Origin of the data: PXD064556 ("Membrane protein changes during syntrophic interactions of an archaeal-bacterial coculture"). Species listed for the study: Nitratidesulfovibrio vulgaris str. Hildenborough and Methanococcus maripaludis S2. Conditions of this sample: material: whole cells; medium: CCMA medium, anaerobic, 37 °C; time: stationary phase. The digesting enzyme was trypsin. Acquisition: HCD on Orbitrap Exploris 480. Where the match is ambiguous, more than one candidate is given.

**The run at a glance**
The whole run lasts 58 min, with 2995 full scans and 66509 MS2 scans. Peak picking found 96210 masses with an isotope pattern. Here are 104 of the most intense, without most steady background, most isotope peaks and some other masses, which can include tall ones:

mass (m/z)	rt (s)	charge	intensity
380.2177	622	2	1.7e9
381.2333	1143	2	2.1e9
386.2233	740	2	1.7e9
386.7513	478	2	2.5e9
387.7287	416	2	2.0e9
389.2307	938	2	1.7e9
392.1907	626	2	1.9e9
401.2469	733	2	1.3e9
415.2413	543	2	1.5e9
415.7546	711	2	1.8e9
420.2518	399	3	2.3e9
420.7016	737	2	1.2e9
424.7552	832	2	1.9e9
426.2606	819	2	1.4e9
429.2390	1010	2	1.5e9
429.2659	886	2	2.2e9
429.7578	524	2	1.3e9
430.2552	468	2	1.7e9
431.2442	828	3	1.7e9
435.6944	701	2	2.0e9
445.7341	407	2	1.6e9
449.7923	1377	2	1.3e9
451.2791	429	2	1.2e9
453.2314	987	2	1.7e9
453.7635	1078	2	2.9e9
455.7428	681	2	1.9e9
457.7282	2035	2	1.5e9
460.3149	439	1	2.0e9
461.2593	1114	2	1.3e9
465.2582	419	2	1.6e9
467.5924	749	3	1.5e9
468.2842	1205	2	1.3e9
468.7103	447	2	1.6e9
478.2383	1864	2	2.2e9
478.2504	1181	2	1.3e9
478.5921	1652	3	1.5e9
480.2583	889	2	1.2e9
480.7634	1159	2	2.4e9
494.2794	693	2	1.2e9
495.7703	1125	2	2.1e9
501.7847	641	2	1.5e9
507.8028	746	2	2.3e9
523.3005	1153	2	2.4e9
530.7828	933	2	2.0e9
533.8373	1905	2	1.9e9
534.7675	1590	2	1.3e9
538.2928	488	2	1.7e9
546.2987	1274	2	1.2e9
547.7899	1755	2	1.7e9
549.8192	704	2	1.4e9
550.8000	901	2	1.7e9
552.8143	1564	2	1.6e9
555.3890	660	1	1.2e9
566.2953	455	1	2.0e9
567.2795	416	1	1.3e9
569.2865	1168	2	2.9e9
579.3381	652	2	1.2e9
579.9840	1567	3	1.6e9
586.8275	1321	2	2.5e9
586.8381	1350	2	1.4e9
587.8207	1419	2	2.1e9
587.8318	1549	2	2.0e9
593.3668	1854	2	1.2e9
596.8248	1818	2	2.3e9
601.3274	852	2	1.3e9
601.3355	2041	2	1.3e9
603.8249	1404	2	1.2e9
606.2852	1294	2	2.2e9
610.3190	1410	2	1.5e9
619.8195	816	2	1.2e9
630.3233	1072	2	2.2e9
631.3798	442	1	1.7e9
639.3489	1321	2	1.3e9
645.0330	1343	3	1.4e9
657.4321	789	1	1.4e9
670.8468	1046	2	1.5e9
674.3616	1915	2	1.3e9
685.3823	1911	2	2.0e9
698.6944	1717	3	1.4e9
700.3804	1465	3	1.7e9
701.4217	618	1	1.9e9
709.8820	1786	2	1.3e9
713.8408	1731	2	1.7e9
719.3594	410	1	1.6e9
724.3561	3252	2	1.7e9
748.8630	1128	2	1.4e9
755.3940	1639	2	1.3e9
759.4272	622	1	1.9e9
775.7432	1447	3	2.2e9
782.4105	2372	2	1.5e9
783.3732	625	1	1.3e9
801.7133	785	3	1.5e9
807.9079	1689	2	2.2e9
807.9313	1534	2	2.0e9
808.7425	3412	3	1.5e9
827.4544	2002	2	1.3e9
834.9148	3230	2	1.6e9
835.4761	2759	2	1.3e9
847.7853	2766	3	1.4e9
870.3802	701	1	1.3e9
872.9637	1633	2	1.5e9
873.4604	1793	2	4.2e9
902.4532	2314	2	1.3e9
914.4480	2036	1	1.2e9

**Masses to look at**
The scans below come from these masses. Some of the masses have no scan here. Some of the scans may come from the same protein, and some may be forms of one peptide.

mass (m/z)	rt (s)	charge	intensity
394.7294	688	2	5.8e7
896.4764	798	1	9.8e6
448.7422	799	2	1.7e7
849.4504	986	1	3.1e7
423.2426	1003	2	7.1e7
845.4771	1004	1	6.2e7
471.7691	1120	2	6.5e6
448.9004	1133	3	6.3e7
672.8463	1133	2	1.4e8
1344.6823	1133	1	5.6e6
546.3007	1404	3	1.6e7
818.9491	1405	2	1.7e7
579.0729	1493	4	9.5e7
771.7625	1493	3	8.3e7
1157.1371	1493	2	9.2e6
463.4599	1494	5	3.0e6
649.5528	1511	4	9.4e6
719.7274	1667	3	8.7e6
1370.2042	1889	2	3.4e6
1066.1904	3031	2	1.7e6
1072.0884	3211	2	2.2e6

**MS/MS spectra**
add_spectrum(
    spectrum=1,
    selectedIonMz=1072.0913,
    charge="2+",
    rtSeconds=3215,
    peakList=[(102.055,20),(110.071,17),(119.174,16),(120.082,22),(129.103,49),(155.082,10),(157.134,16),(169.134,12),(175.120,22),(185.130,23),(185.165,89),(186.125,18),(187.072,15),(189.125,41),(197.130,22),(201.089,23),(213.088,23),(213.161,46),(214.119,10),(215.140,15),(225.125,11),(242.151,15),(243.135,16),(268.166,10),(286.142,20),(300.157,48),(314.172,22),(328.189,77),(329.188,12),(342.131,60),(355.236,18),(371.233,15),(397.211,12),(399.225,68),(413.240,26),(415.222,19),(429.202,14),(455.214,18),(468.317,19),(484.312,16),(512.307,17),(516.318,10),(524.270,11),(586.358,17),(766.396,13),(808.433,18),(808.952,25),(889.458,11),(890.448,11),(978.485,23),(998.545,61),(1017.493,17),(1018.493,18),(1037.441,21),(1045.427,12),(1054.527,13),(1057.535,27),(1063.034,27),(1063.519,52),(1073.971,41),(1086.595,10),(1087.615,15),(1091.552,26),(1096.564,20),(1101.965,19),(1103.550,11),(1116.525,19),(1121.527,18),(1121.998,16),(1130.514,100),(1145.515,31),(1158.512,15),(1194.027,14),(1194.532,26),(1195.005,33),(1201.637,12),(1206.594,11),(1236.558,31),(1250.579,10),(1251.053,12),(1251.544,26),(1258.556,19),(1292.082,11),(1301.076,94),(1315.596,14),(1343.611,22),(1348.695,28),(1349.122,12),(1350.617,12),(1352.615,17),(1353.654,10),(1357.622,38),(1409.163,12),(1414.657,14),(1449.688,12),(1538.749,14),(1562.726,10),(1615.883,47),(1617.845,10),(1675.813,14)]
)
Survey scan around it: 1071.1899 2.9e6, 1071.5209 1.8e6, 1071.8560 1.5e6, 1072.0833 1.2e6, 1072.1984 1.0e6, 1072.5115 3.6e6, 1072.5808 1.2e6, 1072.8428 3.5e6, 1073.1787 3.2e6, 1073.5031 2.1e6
Candidate peptides:
1. LATELPGIFDDATALVILDR: 0.90
From: Iron-sulfur cluster-binding protein (DVU_1080, Q72D50, Nitratidesulfovibrio vulgaris)
Assigned peaks:
| m/z | ion |
|---|---|
| 102.055 | immonium E |
| 120.082 | immonium F |
| 157.134 | a2+ |
| 175.120 | y1+ |
| 185.130 | b2+ |
| 268.166 | b3-H2O+ |
| 397.211 | b4-H2O+ |
| 415.222 | b4+ |
| 516.318 | y4+ |
| 808.433 | y15++ |
| 1086.595 | y10+ |
| 1201.637 | y11+ |
| 1348.695 | y12+ |
| 1615.883 | y15+ |
Another precursor seems to contribute: AAVILISDGEANVGMDPVTAAK, 2+, precursor 1071.57. Ions: b3+ 242.151, b4+ 355.236, b5+ 468.317, y6+ 586.358

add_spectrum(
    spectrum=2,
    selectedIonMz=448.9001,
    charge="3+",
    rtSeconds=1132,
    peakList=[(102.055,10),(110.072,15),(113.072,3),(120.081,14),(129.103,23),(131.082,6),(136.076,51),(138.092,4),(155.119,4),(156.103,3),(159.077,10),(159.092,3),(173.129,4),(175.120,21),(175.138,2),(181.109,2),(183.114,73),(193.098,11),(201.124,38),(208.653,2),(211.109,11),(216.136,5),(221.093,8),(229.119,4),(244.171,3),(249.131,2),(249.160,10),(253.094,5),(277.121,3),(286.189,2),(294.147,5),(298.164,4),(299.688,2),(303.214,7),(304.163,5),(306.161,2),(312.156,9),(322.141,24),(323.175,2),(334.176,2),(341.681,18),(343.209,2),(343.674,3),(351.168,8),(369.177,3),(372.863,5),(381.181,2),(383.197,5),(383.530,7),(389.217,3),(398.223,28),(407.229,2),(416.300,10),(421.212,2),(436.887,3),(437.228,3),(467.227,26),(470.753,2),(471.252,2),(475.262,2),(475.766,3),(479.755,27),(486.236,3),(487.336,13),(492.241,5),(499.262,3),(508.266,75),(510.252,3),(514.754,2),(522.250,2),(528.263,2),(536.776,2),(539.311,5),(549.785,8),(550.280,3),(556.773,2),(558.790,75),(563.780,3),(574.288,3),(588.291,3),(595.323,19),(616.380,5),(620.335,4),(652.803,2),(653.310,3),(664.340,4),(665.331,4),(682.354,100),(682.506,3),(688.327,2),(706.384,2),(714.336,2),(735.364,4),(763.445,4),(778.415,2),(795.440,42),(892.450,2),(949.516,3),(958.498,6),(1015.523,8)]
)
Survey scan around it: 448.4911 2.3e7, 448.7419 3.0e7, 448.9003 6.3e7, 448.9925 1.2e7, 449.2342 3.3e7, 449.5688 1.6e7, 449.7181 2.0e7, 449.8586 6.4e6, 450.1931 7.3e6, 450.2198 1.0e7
Candidate peptides:
1. EVTGYISKYER: 0.99
From: Small ribosomal subunit protein uS17 (rps17, Q6LXE4, Methanococcus maripaludis)
Assigned peaks:
| m/z | ion |
|---|---|
| 102.055 | a1+ |
| 131.082 | internal-TG-CO |
| 136.076 | immonium Y |
| 159.077 | internal-TG |
| 175.120 | y1+ |
| 193.098 | internal-GY-CO |
| 201.124 | a2+ |
| 211.109 | b2-H2O+ |
| 216.136 | internal-SK |
| 221.093 | internal-GY |
| 229.119 | b2+ |
| 298.164 | y4++ |
| 304.163 | y2+ |
| 312.156 | b3-H2O+ |
| 322.141 | internal-TGY |
| 334.176 | internal-GYI |
| 341.681 | y5++ |
| 369.177 | b4-H2O+ |
| 372.863 | y9+++ |
| 389.217 | y6-H2O++ |
| 398.223 | y6++ |
| 421.212 | internal-KYE |
| 467.227 | y3+ |
| 470.753 | y7-H2O++ |
| 471.252 | y7-H2O++ isotope |
| 479.755 | y7++ |
| 499.262 | y8-H2O++ |
| 508.266 | y8++ |
| 549.785 | y9-H2O++ |
| 550.280 | y9-NH3++ |
| 558.790 | y9++ |
| 595.323 | y4+ |
| 664.340 | y5-H2O+ |
| 665.331 | y5-NH3+ |
| 682.354 | y5+ |
| 778.415 | y6-NH3+ |
| 795.440 | y6+ |
| 958.498 | y7+ |
| 1015.523 | y8+ |
Another precursor seems to contribute: HDKFWKGEFEALKR, 4+, precursor 448.49. Ions: b2+ 253.094, y2+ 303.214, y3+ 416.300, y4+ 487.336, y5+ 616.380, b5+ 714.336, y6+ 763.445, y8+ 949.516

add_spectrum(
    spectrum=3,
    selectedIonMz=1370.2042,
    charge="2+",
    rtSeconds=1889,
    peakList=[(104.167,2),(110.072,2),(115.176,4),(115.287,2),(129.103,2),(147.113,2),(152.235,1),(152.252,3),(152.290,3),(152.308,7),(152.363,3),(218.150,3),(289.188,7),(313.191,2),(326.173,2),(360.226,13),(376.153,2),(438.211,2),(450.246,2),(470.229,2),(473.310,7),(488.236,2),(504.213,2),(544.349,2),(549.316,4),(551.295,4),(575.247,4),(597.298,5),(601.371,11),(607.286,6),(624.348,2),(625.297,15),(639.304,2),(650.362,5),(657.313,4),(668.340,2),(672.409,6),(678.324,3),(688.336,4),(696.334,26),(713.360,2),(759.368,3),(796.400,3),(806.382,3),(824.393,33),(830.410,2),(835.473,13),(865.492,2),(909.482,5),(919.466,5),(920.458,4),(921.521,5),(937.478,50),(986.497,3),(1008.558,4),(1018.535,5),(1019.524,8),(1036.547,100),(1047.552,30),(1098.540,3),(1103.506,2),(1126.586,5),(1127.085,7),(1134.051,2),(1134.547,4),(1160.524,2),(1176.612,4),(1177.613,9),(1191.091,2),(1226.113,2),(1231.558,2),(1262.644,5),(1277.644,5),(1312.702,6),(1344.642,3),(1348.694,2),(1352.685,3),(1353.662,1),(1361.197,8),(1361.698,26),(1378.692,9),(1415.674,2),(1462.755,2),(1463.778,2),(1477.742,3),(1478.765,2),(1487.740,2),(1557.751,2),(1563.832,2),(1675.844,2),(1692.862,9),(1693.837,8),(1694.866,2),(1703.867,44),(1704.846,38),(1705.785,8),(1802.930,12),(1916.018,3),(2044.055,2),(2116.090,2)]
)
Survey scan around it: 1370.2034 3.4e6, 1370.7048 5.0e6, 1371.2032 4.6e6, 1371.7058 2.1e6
Candidate peptides: no confident match

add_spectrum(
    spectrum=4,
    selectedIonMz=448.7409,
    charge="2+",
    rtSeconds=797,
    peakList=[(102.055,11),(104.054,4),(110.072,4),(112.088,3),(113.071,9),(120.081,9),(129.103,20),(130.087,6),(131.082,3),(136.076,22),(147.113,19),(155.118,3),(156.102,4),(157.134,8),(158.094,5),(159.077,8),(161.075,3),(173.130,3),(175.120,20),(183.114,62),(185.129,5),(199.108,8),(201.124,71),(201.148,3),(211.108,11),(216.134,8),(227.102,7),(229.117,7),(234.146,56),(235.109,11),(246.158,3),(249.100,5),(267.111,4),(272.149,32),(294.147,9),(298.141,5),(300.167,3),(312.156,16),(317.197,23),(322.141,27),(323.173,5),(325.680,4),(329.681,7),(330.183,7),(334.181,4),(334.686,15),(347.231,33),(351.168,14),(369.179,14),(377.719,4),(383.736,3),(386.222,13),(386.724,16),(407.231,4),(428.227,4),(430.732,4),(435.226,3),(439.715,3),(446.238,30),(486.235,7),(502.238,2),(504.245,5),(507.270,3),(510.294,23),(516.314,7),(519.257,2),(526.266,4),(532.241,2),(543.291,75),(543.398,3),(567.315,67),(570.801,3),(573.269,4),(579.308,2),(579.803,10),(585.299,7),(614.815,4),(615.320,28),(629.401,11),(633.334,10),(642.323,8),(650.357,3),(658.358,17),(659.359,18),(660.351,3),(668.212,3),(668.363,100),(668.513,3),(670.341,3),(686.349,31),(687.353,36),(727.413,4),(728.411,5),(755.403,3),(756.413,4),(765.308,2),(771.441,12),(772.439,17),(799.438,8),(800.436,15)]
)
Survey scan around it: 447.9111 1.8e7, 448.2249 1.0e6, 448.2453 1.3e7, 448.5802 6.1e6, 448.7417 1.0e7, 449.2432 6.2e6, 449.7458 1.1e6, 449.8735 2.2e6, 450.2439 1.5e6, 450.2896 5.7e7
Against scan 2, this peptide measures about 448.21 Da lighter. Shared peaks include that scan's b2+. Shifted by that mass: that scan's y4+ to 147.113 (y1+ here), y5+ to 234.146 (y2+ here), y6+ to 347.231 (y3+ here), y7+ to 510.294 (y4+ here), y8+ to 567.315 (y5+ here).
Candidate peptides:
1. EVTGYISK: 0.99
From: Small ribosomal subunit protein uS17 (rps17, Q6LXE4, Methanococcus maripaludis)
Assigned peaks:
| m/z | ion |
|---|---|
| 102.055 | a1+ |
| 129.103 | y1-H2O+ |
| 130.087 | y1-NH3+ |
| 136.076 | immonium Y |
| 147.113 | y1+ |
| 201.124 | a2+ |
| 211.108 | b2-H2O+ |
| 216.134 | y2-H2O+ |
| 229.117 | b2+ |
| 234.146 | y2+ |
| 312.156 | b3-H2O+ |
| 322.141 | internal-TGY |
| 325.680 | y6-H2O++ |
| 334.686 | y6++ |
| 347.231 | y3+ |
| 369.179 | b4-H2O+ |
| 435.226 | internal-TGYI |
| 510.294 | y4+ |
| 532.241 | b5-H2O+ |
| 567.315 | y5+ |
| 650.357 | y6-H2O+ |
| 668.363 | y6+ |
Another precursor seems to contribute: LAERDTLPEAAR, 3+, precursor 447.91. Ions: y1+ 175.120, b2+ 185.129, y2+ 246.158, y3+ 317.197, y4+ 446.238, y5+ 543.291, b5+ 585.299, b6+ 686.349, b7+ 799.438

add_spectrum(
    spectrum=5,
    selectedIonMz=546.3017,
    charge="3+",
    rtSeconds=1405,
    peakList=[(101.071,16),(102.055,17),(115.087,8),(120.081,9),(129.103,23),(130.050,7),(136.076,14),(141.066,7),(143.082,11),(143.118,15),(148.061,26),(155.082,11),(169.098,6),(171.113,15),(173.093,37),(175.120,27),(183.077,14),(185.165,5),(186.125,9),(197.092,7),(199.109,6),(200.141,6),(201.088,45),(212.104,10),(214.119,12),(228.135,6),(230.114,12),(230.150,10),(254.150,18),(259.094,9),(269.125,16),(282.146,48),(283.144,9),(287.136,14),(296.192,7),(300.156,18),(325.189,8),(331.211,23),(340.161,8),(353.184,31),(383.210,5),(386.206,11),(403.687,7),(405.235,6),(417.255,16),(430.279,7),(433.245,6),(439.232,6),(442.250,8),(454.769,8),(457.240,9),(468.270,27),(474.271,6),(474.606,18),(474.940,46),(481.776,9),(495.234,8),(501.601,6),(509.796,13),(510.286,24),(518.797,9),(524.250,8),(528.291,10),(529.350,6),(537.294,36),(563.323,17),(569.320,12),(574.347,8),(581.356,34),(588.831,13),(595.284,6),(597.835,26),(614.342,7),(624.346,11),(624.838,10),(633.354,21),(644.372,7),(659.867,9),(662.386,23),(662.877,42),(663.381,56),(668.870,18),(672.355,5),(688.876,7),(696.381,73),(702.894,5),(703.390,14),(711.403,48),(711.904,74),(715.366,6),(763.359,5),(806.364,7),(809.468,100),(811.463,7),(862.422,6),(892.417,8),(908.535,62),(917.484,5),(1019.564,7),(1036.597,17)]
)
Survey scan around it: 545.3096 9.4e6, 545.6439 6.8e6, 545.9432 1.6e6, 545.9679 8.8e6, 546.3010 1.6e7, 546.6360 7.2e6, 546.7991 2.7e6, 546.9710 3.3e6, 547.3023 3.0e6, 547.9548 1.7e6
Candidate peptides:
1. EAVAAGTQVIDLHGVR as its M+1 isotope: 0.90
Assigned peaks:
| m/z | ion |
|---|---|
| 101.071 | immonium Q |
| 102.055 | a1+ |
| 115.087 | internal-AA-CO |
| 143.082 | internal-AA |
| 143.118 | internal-AV-CO |
| 171.113 | internal-AV |
| 173.093 | a2+ |
| 175.120 | y1+ |
| 183.077 | b2-H2O+ |
| 200.141 | internal-QV-CO |
| 201.088 | b2+ |
| 212.104 | internal-TQ-H2O |
| 228.135 | internal-QV |
| 230.114 | internal-TQ |
| 269.125 | internal-GTQ-H2O |
| 282.146 | b3-H2O+ |
| 287.136 | internal-GTQ |
| 300.156 | b3+ |
| 331.211 | y3+ |
| 353.184 | b4-H2O+ |
| 386.206 | internal-GTQV |
| 405.235 | y7++ |
| 454.769 | y8++ |
| 468.270 | y4+ |
| 509.796 | y9-H2O++ |
| 510.286 | y9-NH3++ |
| 518.797 | y9++ |
| 569.320 | y10++ |
| 581.356 | y5+ |
| 588.831 | y11-H2O++ |
| 597.835 | y11++ |
| 624.346 | y12-H2O++ |
| 624.838 | y12-NH3++ |
| 633.354 | y12++ |
| 659.867 | y13-H2O++ |
| 668.870 | y13++ |
| 696.381 | y6+ |
| 809.468 | y7+ |
| 908.535 | y8+ |
| 1019.564 | y9-NH3+ |
| 1036.597 | y9+ |

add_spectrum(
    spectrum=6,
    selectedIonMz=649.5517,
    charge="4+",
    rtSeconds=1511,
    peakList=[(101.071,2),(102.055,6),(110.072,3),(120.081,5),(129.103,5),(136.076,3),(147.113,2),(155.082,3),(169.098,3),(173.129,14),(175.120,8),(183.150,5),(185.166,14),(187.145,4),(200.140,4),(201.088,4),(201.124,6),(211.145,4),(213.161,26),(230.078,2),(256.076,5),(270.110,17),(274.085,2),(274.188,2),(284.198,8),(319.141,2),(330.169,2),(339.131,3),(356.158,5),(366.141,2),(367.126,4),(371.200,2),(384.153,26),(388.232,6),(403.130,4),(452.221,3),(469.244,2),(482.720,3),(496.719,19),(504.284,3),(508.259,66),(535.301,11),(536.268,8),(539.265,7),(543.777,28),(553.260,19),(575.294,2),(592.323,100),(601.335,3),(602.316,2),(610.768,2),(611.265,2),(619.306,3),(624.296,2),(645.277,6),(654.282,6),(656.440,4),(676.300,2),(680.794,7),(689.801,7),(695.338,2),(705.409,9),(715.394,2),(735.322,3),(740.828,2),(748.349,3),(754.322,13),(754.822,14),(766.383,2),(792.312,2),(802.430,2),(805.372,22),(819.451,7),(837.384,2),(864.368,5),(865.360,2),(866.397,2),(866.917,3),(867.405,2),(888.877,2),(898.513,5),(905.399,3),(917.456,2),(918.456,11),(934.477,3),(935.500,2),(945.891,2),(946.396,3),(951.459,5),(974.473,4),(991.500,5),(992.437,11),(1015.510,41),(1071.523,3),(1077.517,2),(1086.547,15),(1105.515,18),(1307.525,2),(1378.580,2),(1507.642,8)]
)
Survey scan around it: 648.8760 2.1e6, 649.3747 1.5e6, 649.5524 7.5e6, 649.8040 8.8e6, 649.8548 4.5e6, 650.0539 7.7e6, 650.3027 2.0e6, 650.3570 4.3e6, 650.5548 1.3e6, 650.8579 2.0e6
Candidate peptides: no confident match

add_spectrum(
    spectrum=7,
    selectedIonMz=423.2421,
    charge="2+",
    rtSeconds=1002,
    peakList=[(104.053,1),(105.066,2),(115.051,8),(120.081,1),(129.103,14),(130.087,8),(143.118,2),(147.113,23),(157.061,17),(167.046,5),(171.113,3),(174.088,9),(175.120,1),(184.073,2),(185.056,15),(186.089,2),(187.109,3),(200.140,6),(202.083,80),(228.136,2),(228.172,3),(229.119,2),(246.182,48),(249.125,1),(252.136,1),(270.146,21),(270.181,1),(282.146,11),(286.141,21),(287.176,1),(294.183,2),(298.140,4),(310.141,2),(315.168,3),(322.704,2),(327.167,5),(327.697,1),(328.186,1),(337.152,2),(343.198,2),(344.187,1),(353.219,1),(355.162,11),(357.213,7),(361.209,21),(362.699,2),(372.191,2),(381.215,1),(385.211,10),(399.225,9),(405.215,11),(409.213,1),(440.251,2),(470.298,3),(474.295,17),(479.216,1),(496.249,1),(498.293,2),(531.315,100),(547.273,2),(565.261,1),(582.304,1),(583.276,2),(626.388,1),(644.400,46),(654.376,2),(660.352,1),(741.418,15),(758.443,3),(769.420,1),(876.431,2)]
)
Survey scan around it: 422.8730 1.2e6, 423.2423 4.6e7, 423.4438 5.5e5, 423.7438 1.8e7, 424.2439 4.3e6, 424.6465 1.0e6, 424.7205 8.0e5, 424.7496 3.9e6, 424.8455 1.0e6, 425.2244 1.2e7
Candidate peptides:
1. SNIGIDVK: 0.99
From: Small ribosomal subunit protein uS17 (rps17, Q6LXE4, Methanococcus maripaludis)
Assigned peaks:
| m/z | ion |
|---|---|
| 129.103 | y1-H2O+ |
| 130.087 | y1-NH3+ |
| 143.118 | internal-IG-CO |
| 147.113 | y1+ |
| 171.113 | internal-IG |
| 174.088 | a2+ |
| 184.073 | b2-H2O+ |
| 185.056 | b2-NH3+ |
| 200.140 | internal-NI-CO |
| 202.083 | b2+ |
| 228.136 | internal-NI |
| 228.172 | y2-H2O+ |
| 229.119 | internal-ID |
| 246.182 | y2+ |
| 286.141 | internal-GID |
| 298.140 | b3-NH3+ |
| 315.168 | b3+ |
| 322.704 | y6++ |
| 328.186 | internal-IDV |
| 343.198 | y3-H2O+ |
| 344.187 | y3-NH3+ |
| 355.162 | b4-NH3+ |
| 361.209 | y3+ |
| 372.191 | b4+ |
| 385.211 | internal-GIDV |
| 399.225 | internal-IGID |
| 474.295 | y4+ |
| 531.315 | y5+ |
| 583.276 | b6-NH3+ |
| 626.388 | y6-H2O+ |
| 644.400 | y6+ |
| 741.418 | y7-NH3+ |
| 758.443 | y7+ |

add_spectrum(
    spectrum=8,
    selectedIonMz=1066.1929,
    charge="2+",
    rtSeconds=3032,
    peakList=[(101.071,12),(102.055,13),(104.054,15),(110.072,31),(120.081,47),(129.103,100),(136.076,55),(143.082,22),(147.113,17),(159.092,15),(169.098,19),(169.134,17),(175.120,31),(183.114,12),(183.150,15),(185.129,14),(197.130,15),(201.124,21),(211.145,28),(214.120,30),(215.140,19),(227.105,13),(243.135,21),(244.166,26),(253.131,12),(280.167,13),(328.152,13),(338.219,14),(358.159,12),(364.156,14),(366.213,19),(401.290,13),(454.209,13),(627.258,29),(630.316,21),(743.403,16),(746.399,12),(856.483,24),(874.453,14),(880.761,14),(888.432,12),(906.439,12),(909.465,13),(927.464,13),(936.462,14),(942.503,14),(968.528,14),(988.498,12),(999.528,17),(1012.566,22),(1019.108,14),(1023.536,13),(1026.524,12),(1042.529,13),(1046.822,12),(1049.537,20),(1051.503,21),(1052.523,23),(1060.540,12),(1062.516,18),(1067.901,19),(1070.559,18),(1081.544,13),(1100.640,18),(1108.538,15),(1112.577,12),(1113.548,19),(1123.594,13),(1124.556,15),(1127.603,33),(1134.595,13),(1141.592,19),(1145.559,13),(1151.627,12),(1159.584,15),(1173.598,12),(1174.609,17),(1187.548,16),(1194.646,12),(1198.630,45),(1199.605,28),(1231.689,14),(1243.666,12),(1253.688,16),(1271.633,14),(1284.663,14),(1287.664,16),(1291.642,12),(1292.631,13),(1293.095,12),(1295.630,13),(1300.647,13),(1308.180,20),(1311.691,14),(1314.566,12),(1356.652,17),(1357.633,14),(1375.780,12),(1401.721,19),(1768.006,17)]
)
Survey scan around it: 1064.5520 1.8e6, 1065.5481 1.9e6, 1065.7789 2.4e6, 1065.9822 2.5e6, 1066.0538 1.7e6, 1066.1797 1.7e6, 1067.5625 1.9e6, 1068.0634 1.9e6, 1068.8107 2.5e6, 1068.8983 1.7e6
Candidate peptides: not identified

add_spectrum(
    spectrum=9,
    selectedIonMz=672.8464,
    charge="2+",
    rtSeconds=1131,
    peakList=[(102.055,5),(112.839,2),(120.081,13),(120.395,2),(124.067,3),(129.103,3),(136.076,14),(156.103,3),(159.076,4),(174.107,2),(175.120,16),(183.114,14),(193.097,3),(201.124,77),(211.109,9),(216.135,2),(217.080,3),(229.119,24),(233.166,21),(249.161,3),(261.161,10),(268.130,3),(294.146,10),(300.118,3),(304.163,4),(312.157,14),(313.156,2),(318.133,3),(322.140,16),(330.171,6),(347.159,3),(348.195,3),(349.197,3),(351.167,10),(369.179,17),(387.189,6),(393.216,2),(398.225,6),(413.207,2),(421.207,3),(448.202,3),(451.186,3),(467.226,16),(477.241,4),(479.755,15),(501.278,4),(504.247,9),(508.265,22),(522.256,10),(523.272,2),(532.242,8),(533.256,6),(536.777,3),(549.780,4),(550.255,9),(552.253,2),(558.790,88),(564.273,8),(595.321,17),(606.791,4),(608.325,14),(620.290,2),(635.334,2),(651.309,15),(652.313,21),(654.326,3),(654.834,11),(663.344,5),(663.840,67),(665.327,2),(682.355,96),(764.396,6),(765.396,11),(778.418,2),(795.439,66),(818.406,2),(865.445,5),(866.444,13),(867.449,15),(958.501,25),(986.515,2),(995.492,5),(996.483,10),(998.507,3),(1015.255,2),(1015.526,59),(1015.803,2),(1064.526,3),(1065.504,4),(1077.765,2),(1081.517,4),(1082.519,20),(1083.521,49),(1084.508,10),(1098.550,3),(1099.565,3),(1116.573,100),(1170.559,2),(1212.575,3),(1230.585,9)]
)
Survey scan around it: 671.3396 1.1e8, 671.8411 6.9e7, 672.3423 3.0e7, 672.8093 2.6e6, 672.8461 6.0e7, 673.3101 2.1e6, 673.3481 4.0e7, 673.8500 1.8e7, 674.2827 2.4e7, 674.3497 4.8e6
Same neutral mass as scan 2, at another charge and at about the same time. Recurring here: scan 2's y5+, y6+, y6++, y7+, y7++, y8+, y8++ and y9++.
Candidate peptides:
1. EVTGYISKYER: 0.99
From: Small ribosomal subunit protein uS17 (rps17, Q6LXE4, Methanococcus maripaludis)
Assigned peaks:
| m/z | ion |
|---|---|
| 102.055 | a1+ |
| 136.076 | immonium Y |
| 159.076 | internal-TG |
| 175.120 | y1+ |
| 201.124 | a2+ |
| 211.109 | b2-H2O+ |
| 216.135 | internal-SK |
| 229.119 | b2+ |
| 304.163 | y2+ |
| 312.157 | b3-H2O+ |
| 322.140 | internal-TGY |
| 330.171 | b3+ |
| 369.179 | b4-H2O+ |
| 387.189 | b4+ |
| 398.225 | y6++ |
| 421.207 | internal-KYE |
| 467.226 | y3+ |
| 479.755 | y7++ |
| 508.265 | y8++ |
| 522.256 | a5+ |
| 532.242 | b5-H2O+ |
| 549.780 | y9-H2O++ |
| 550.255 | b5+ |
| 558.790 | y9++ |
| 595.321 | y4+ |
| 608.325 | y10++ |
| 663.344 | b6+ |
| 663.840 | prec-H2O++ |
| 665.327 | y5-NH3+ |
| 682.355 | y5+ |
| 778.418 | y6-NH3+ |
| 795.439 | y6+ |
| 958.501 | y7+ |
| 998.507 | y8-NH3+ |
| 1015.526 | y8+ |
| 1116.573 | y9+ |
Another precursor seems to contribute: IFSETLSSSQSR, 2+, precursor 671.34. Ions: b2+ 261.161, b3+ 348.195, y4+ 477.241, y5+ 564.273, y6+ 651.309, y7+ 764.396, y8+ 865.445, y10+ 1081.517

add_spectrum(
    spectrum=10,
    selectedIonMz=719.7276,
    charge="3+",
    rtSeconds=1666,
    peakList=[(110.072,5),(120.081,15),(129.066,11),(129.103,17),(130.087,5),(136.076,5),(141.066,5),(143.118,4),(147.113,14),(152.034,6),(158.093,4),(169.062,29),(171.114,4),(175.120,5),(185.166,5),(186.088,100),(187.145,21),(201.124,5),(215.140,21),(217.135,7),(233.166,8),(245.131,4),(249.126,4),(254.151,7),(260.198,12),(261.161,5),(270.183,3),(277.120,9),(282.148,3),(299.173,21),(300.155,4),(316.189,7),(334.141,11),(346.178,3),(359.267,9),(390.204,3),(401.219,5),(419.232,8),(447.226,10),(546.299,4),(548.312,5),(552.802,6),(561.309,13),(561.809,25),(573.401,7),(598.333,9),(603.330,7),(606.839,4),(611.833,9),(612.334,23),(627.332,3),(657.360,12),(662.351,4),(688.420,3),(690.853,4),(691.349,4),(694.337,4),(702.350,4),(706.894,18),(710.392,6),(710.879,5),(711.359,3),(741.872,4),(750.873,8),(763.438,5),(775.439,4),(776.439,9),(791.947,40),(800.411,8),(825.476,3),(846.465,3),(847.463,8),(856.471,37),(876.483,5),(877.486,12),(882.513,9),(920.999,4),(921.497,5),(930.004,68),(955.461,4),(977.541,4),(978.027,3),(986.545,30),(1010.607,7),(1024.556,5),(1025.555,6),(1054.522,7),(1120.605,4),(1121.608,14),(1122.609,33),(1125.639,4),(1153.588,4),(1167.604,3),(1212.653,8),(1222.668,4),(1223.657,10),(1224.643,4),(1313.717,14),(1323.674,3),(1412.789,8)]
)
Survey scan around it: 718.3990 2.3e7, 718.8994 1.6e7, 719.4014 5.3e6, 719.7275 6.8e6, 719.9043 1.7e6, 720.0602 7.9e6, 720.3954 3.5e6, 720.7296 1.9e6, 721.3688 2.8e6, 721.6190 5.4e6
Candidate peptides:
1. GQIFEGIVTSDKGHDTIVIK: 0.99
From: Small ribosomal subunit protein uS17 (rps17, Q6LXE4, Methanococcus maripaludis)
Assigned peaks:
| m/z | ion |
|---|---|
| 110.072 | immonium H |
| 120.081 | immonium F |
| 129.103 | y1-H2O+ |
| 130.087 | y1-NH3+ |
| 143.118 | internal-GI-CO |
| 147.113 | y1+ |
| 158.093 | a2+ |
| 169.062 | b2-NH3+ |
| 171.114 | internal-GI |
| 186.088 | b2+ |
| 201.124 | internal-VT |
| 233.166 | internal-IF-CO |
| 249.126 | internal-FE-CO |
| 260.198 | y2+ |
| 261.161 | internal-IF |
| 270.183 | internal-GIV |
| 277.120 | internal-FE |
| 282.148 | b3-NH3+ |
| 299.173 | b3+ |
| 300.155 | internal-EGI |
| 334.141 | internal-FEG |
| 359.267 | y3+ |
| 390.204 | internal-IFE |
| 447.226 | internal-IFEG |
| 573.401 | y5+ |
| 606.839 | y11++ |
| 657.360 | y12++ |
| 706.894 | y13++ |
| 763.438 | y14++ |
| 791.947 | y15++ |
| 847.463 | y16-H2O++ |
| 856.471 | y16++ |
| 882.513 | y8+ |
| 920.999 | y17-H2O++ |
| 921.497 | y17-NH3++ |
| 930.004 | y17++ |
| 977.541 | y18-H2O++ |
| 978.027 | y18-NH3++ |
| 986.545 | y18++ |
| 1010.607 | y9+ |
| 1125.639 | y10+ |
| 1212.653 | y11+ |
| 1313.717 | y12+ |
| 1412.789 | y13+ |
Another precursor seems to contribute: TITPFTGGIVASGSK, 2+, precursor 718.40. Ions: b2+ 215.140, b3+ 316.189, y9+ 775.439, y10+ 876.483, y12+ 1120.605

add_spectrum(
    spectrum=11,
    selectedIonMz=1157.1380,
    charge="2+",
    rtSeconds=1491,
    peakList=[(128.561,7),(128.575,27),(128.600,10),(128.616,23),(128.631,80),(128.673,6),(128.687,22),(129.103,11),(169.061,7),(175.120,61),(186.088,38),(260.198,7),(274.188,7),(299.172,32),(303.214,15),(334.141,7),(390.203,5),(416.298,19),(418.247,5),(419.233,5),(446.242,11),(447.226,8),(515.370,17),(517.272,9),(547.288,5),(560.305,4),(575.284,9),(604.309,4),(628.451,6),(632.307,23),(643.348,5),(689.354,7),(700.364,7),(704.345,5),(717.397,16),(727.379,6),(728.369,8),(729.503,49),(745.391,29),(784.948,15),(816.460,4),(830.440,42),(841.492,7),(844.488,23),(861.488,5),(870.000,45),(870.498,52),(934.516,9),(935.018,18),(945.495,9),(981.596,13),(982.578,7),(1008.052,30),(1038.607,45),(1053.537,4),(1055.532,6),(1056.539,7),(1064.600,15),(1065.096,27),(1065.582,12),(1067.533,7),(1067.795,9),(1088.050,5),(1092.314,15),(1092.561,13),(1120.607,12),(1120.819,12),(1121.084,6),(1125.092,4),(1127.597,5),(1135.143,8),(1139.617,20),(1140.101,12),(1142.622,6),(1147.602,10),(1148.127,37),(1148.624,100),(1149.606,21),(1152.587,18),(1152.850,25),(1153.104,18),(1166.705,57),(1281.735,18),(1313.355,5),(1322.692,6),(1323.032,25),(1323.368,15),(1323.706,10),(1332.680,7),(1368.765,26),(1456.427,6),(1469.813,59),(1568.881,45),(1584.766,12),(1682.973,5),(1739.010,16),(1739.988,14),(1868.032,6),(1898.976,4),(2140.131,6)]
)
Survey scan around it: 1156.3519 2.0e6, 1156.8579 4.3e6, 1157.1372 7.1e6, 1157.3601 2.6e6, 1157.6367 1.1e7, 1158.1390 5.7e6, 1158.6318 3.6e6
Against scan 10, this peptide measures about 156.10 Da heavier. Shared peaks include that scan's b2+ and b3+. Shifted by that mass: scan 10's y1+ to 303.214 (y2+ here), y2+ to 416.298 (y3+ here), y3+ to 515.370 (y4+ here), y5+ to 729.503 (y6+ here), y8+ to 1038.607 (y9+ here).
Candidate peptides:
1. GQIFEGIVTSDKGHDTIVIKR: 0.99
From: Small ribosomal subunit protein uS17 (rps17, Q6LXE4, Methanococcus maripaludis)
Assigned peaks:
| m/z | ion |
|---|---|
| 169.061 | b2-NH3+ |
| 175.120 | y1+ |
| 186.088 | b2+ |
| 299.172 | b3+ |
| 303.214 | y2+ |
| 334.141 | internal-FEG |
| 390.203 | internal-IFE |
| 416.298 | y3+ |
| 418.247 | a4+ |
| 446.242 | b4+ |
| 447.226 | internal-IFEG |
| 515.370 | y4+ |
| 547.288 | a5+ |
| 575.284 | b5+ |
| 604.309 | a6+ |
| 628.451 | y5+ |
| 632.307 | b6+ |
| 717.397 | a7+ |
| 727.379 | b7-H2O+ |
| 728.369 | b7-NH3+ |
| 729.503 | y6+ |
| 745.391 | b7+ |
| 784.948 | y14++ |
| 841.492 | y15++ |
| 861.488 | y16-NH3++ |
| 870.000 | y16++ |
| 870.498 | y16++ isotope |
| 934.516 | y17++ |
| 935.018 | y17++ isotope |
| 945.495 | b9+ |
| 981.596 | y8+ |
| 1008.052 | y18++ |
| 1038.607 | y9+ |
| 1064.600 | y19++ |
| 1065.096 | y19++ isotope |
| 1148.127 | prec-H2O++ |
| 1148.624 | prec-NH3++ |
| 1166.705 | y10+ |
| 1281.735 | y11+ |
| 1332.680 | b13+ |
| 1368.765 | y12+ |
| 1469.813 | y13+ |
| 1568.881 | y14+ |
| 1584.766 | b15+ |
| 1739.010 | y16+ |
| 1868.032 | y17+ |

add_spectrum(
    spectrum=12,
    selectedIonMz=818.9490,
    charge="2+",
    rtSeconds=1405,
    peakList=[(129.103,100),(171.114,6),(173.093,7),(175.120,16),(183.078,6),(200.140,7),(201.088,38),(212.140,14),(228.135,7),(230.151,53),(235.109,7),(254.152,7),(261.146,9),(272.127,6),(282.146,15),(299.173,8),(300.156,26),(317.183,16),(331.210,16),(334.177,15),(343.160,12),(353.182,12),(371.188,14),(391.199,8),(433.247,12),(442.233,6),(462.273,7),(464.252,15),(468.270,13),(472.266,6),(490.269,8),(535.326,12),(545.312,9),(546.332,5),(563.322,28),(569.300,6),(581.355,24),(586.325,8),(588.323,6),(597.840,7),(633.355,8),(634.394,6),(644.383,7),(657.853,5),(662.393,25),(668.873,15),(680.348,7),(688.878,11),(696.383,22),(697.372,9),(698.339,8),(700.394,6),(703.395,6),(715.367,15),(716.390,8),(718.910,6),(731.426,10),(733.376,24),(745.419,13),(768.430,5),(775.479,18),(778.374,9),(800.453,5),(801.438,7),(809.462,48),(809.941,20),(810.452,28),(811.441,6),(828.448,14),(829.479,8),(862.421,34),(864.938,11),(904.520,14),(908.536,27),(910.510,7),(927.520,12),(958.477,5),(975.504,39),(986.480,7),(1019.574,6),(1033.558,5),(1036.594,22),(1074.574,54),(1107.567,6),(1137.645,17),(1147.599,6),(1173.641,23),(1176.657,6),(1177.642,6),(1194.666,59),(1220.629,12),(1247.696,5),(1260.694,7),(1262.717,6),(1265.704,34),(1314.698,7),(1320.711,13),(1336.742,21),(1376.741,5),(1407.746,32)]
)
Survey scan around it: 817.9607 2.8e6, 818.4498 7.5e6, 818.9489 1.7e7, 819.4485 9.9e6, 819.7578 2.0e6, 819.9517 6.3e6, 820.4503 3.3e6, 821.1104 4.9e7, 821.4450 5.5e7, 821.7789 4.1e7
Candidate peptides:
1. TKSFVVIEKTENLE: 0.99
From: Small ribosomal subunit protein uS17 (rps17, Q6LXE4, Methanococcus maripaludis)
Assigned peaks:
| m/z | ion |
|---|---|
| 212.140 | b2-H2O+ |
| 230.151 | b2+ |
| 261.146 | y2+ |
| 299.173 | b3-H2O+ |
| 300.156 | b3-NH3+ |
| 317.183 | b3+ |
| 334.177 | internal-SFV |
| 433.247 | internal-SFVV |
| 462.273 | internal-KSFV |
| 464.252 | b4+ |
| 535.326 | a5+ |
| 545.312 | b5-H2O+ |
| 563.322 | b5+ |
| 634.394 | a6+ |
| 644.383 | b6-H2O+ |
| 662.393 | b6+ |
| 688.878 | b12++ |
| 715.367 | y6-H2O+ |
| 733.376 | y6+ |
| 745.419 | b13++ |
| 768.430 | y13++ |
| 775.479 | b7+ |
| 809.941 | prec-H2O++ |
| 862.421 | y7+ |
| 904.520 | b8+ |
| 958.477 | y8-NH3+ |
| 975.504 | y8+ |
| 1074.574 | y9+ |
| 1173.641 | y10+ |
| 1262.717 | b11+ |
| 1320.711 | y11+ |
| 1376.741 | b12+ |
| 1407.746 | y12+ |

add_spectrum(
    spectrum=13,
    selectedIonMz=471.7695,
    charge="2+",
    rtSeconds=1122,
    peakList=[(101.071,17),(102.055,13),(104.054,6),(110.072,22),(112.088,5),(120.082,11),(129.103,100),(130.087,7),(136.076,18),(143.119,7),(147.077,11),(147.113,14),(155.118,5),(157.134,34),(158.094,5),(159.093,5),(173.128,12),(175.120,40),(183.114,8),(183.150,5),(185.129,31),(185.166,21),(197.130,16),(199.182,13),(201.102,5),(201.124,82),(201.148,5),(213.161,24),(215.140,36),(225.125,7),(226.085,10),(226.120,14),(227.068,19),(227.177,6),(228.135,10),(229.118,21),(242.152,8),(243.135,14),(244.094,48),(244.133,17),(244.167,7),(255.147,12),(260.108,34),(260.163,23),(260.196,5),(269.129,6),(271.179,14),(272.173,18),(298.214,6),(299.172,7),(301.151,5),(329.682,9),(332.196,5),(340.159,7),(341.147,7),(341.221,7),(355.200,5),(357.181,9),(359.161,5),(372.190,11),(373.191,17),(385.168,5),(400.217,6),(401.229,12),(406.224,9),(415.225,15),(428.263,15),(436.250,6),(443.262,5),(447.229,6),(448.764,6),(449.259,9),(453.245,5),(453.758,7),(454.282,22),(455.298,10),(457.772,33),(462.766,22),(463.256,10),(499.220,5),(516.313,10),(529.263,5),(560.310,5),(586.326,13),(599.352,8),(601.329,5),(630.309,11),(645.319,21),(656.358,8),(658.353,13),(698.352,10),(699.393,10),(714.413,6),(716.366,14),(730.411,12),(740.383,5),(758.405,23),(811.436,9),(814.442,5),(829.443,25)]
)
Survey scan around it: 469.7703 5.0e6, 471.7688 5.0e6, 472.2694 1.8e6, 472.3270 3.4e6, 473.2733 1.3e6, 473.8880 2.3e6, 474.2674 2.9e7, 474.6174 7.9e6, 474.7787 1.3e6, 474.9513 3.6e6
Candidate peptides:
1. KDGVIPEGK: 0.45
From: Integrase/recombinase XerD (HNP94_000974, A0A7J9PMG5, Methanococcus maripaludis), if the peptide is right
Assigned peaks:
| m/z | ion |
|---|---|
| 102.055 | immonium E |
| 129.103 | y1-H2O+ |
| 130.087 | y1-NH3+ |
| 147.113 | y1+ |
| 226.120 | b2-H2O+ |
| 244.133 | b2+ |
| 301.151 | b3+ |
| 400.217 | b4+ |
| 462.766 | prec-H2O++ |
| 463.256 | prec-NH3++ |
| 699.393 | y7+ |
| 814.442 | y8+ |

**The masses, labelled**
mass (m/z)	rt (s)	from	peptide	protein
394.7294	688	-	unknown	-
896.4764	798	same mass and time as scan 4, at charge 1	EVTGYISK	rps17
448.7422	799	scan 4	EVTGYISK	rps17
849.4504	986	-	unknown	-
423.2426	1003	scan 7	SNIGIDVK	rps17
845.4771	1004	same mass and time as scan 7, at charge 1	SNIGIDVK	rps17
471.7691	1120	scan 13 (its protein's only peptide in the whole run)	KDGVIPEGK (only a guess)	Integrase/recombinase XerD (A0A7J9PMG5), if the peptide is right (rests on one peptide)
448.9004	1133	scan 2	EVTGYISKYER	rps17
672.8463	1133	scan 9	EVTGYISKYER	rps17
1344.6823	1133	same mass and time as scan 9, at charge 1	EVTGYISKYER	rps17
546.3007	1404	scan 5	EAVAAGTQVIDLHGVR as its M+1 isotope	-
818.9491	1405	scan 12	TKSFVVIEKTENLE	rps17
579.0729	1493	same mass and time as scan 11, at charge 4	GQIFEGIVTSDKGHDTIVIKR	rps17
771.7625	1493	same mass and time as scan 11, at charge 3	GQIFEGIVTSDKGHDTIVIKR	rps17
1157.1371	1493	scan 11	GQIFEGIVTSDKGHDTIVIKR	rps17
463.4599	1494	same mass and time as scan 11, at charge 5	GQIFEGIVTSDKGHDTIVIKR	rps17
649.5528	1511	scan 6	unknown	-
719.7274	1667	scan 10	GQIFEGIVTSDKGHDTIVIK	rps17
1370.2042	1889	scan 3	unknown	-
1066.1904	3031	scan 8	unknown	-
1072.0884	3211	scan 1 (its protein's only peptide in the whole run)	LATELPGIFDDATALVILDR	Iron-sulfur cluster-binding protein (Q72D50) (rests on one peptide)

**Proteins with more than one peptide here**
- Scans 2, 4, 7, 9, 10, 11 and 12: 6 peptides of Small ribosomal subunit protein uS17 (rps17, Q6LXE4, Methanococcus maripaludis). These scans cover residues 2-9, 30-61 and 96-109 of its 109 residues.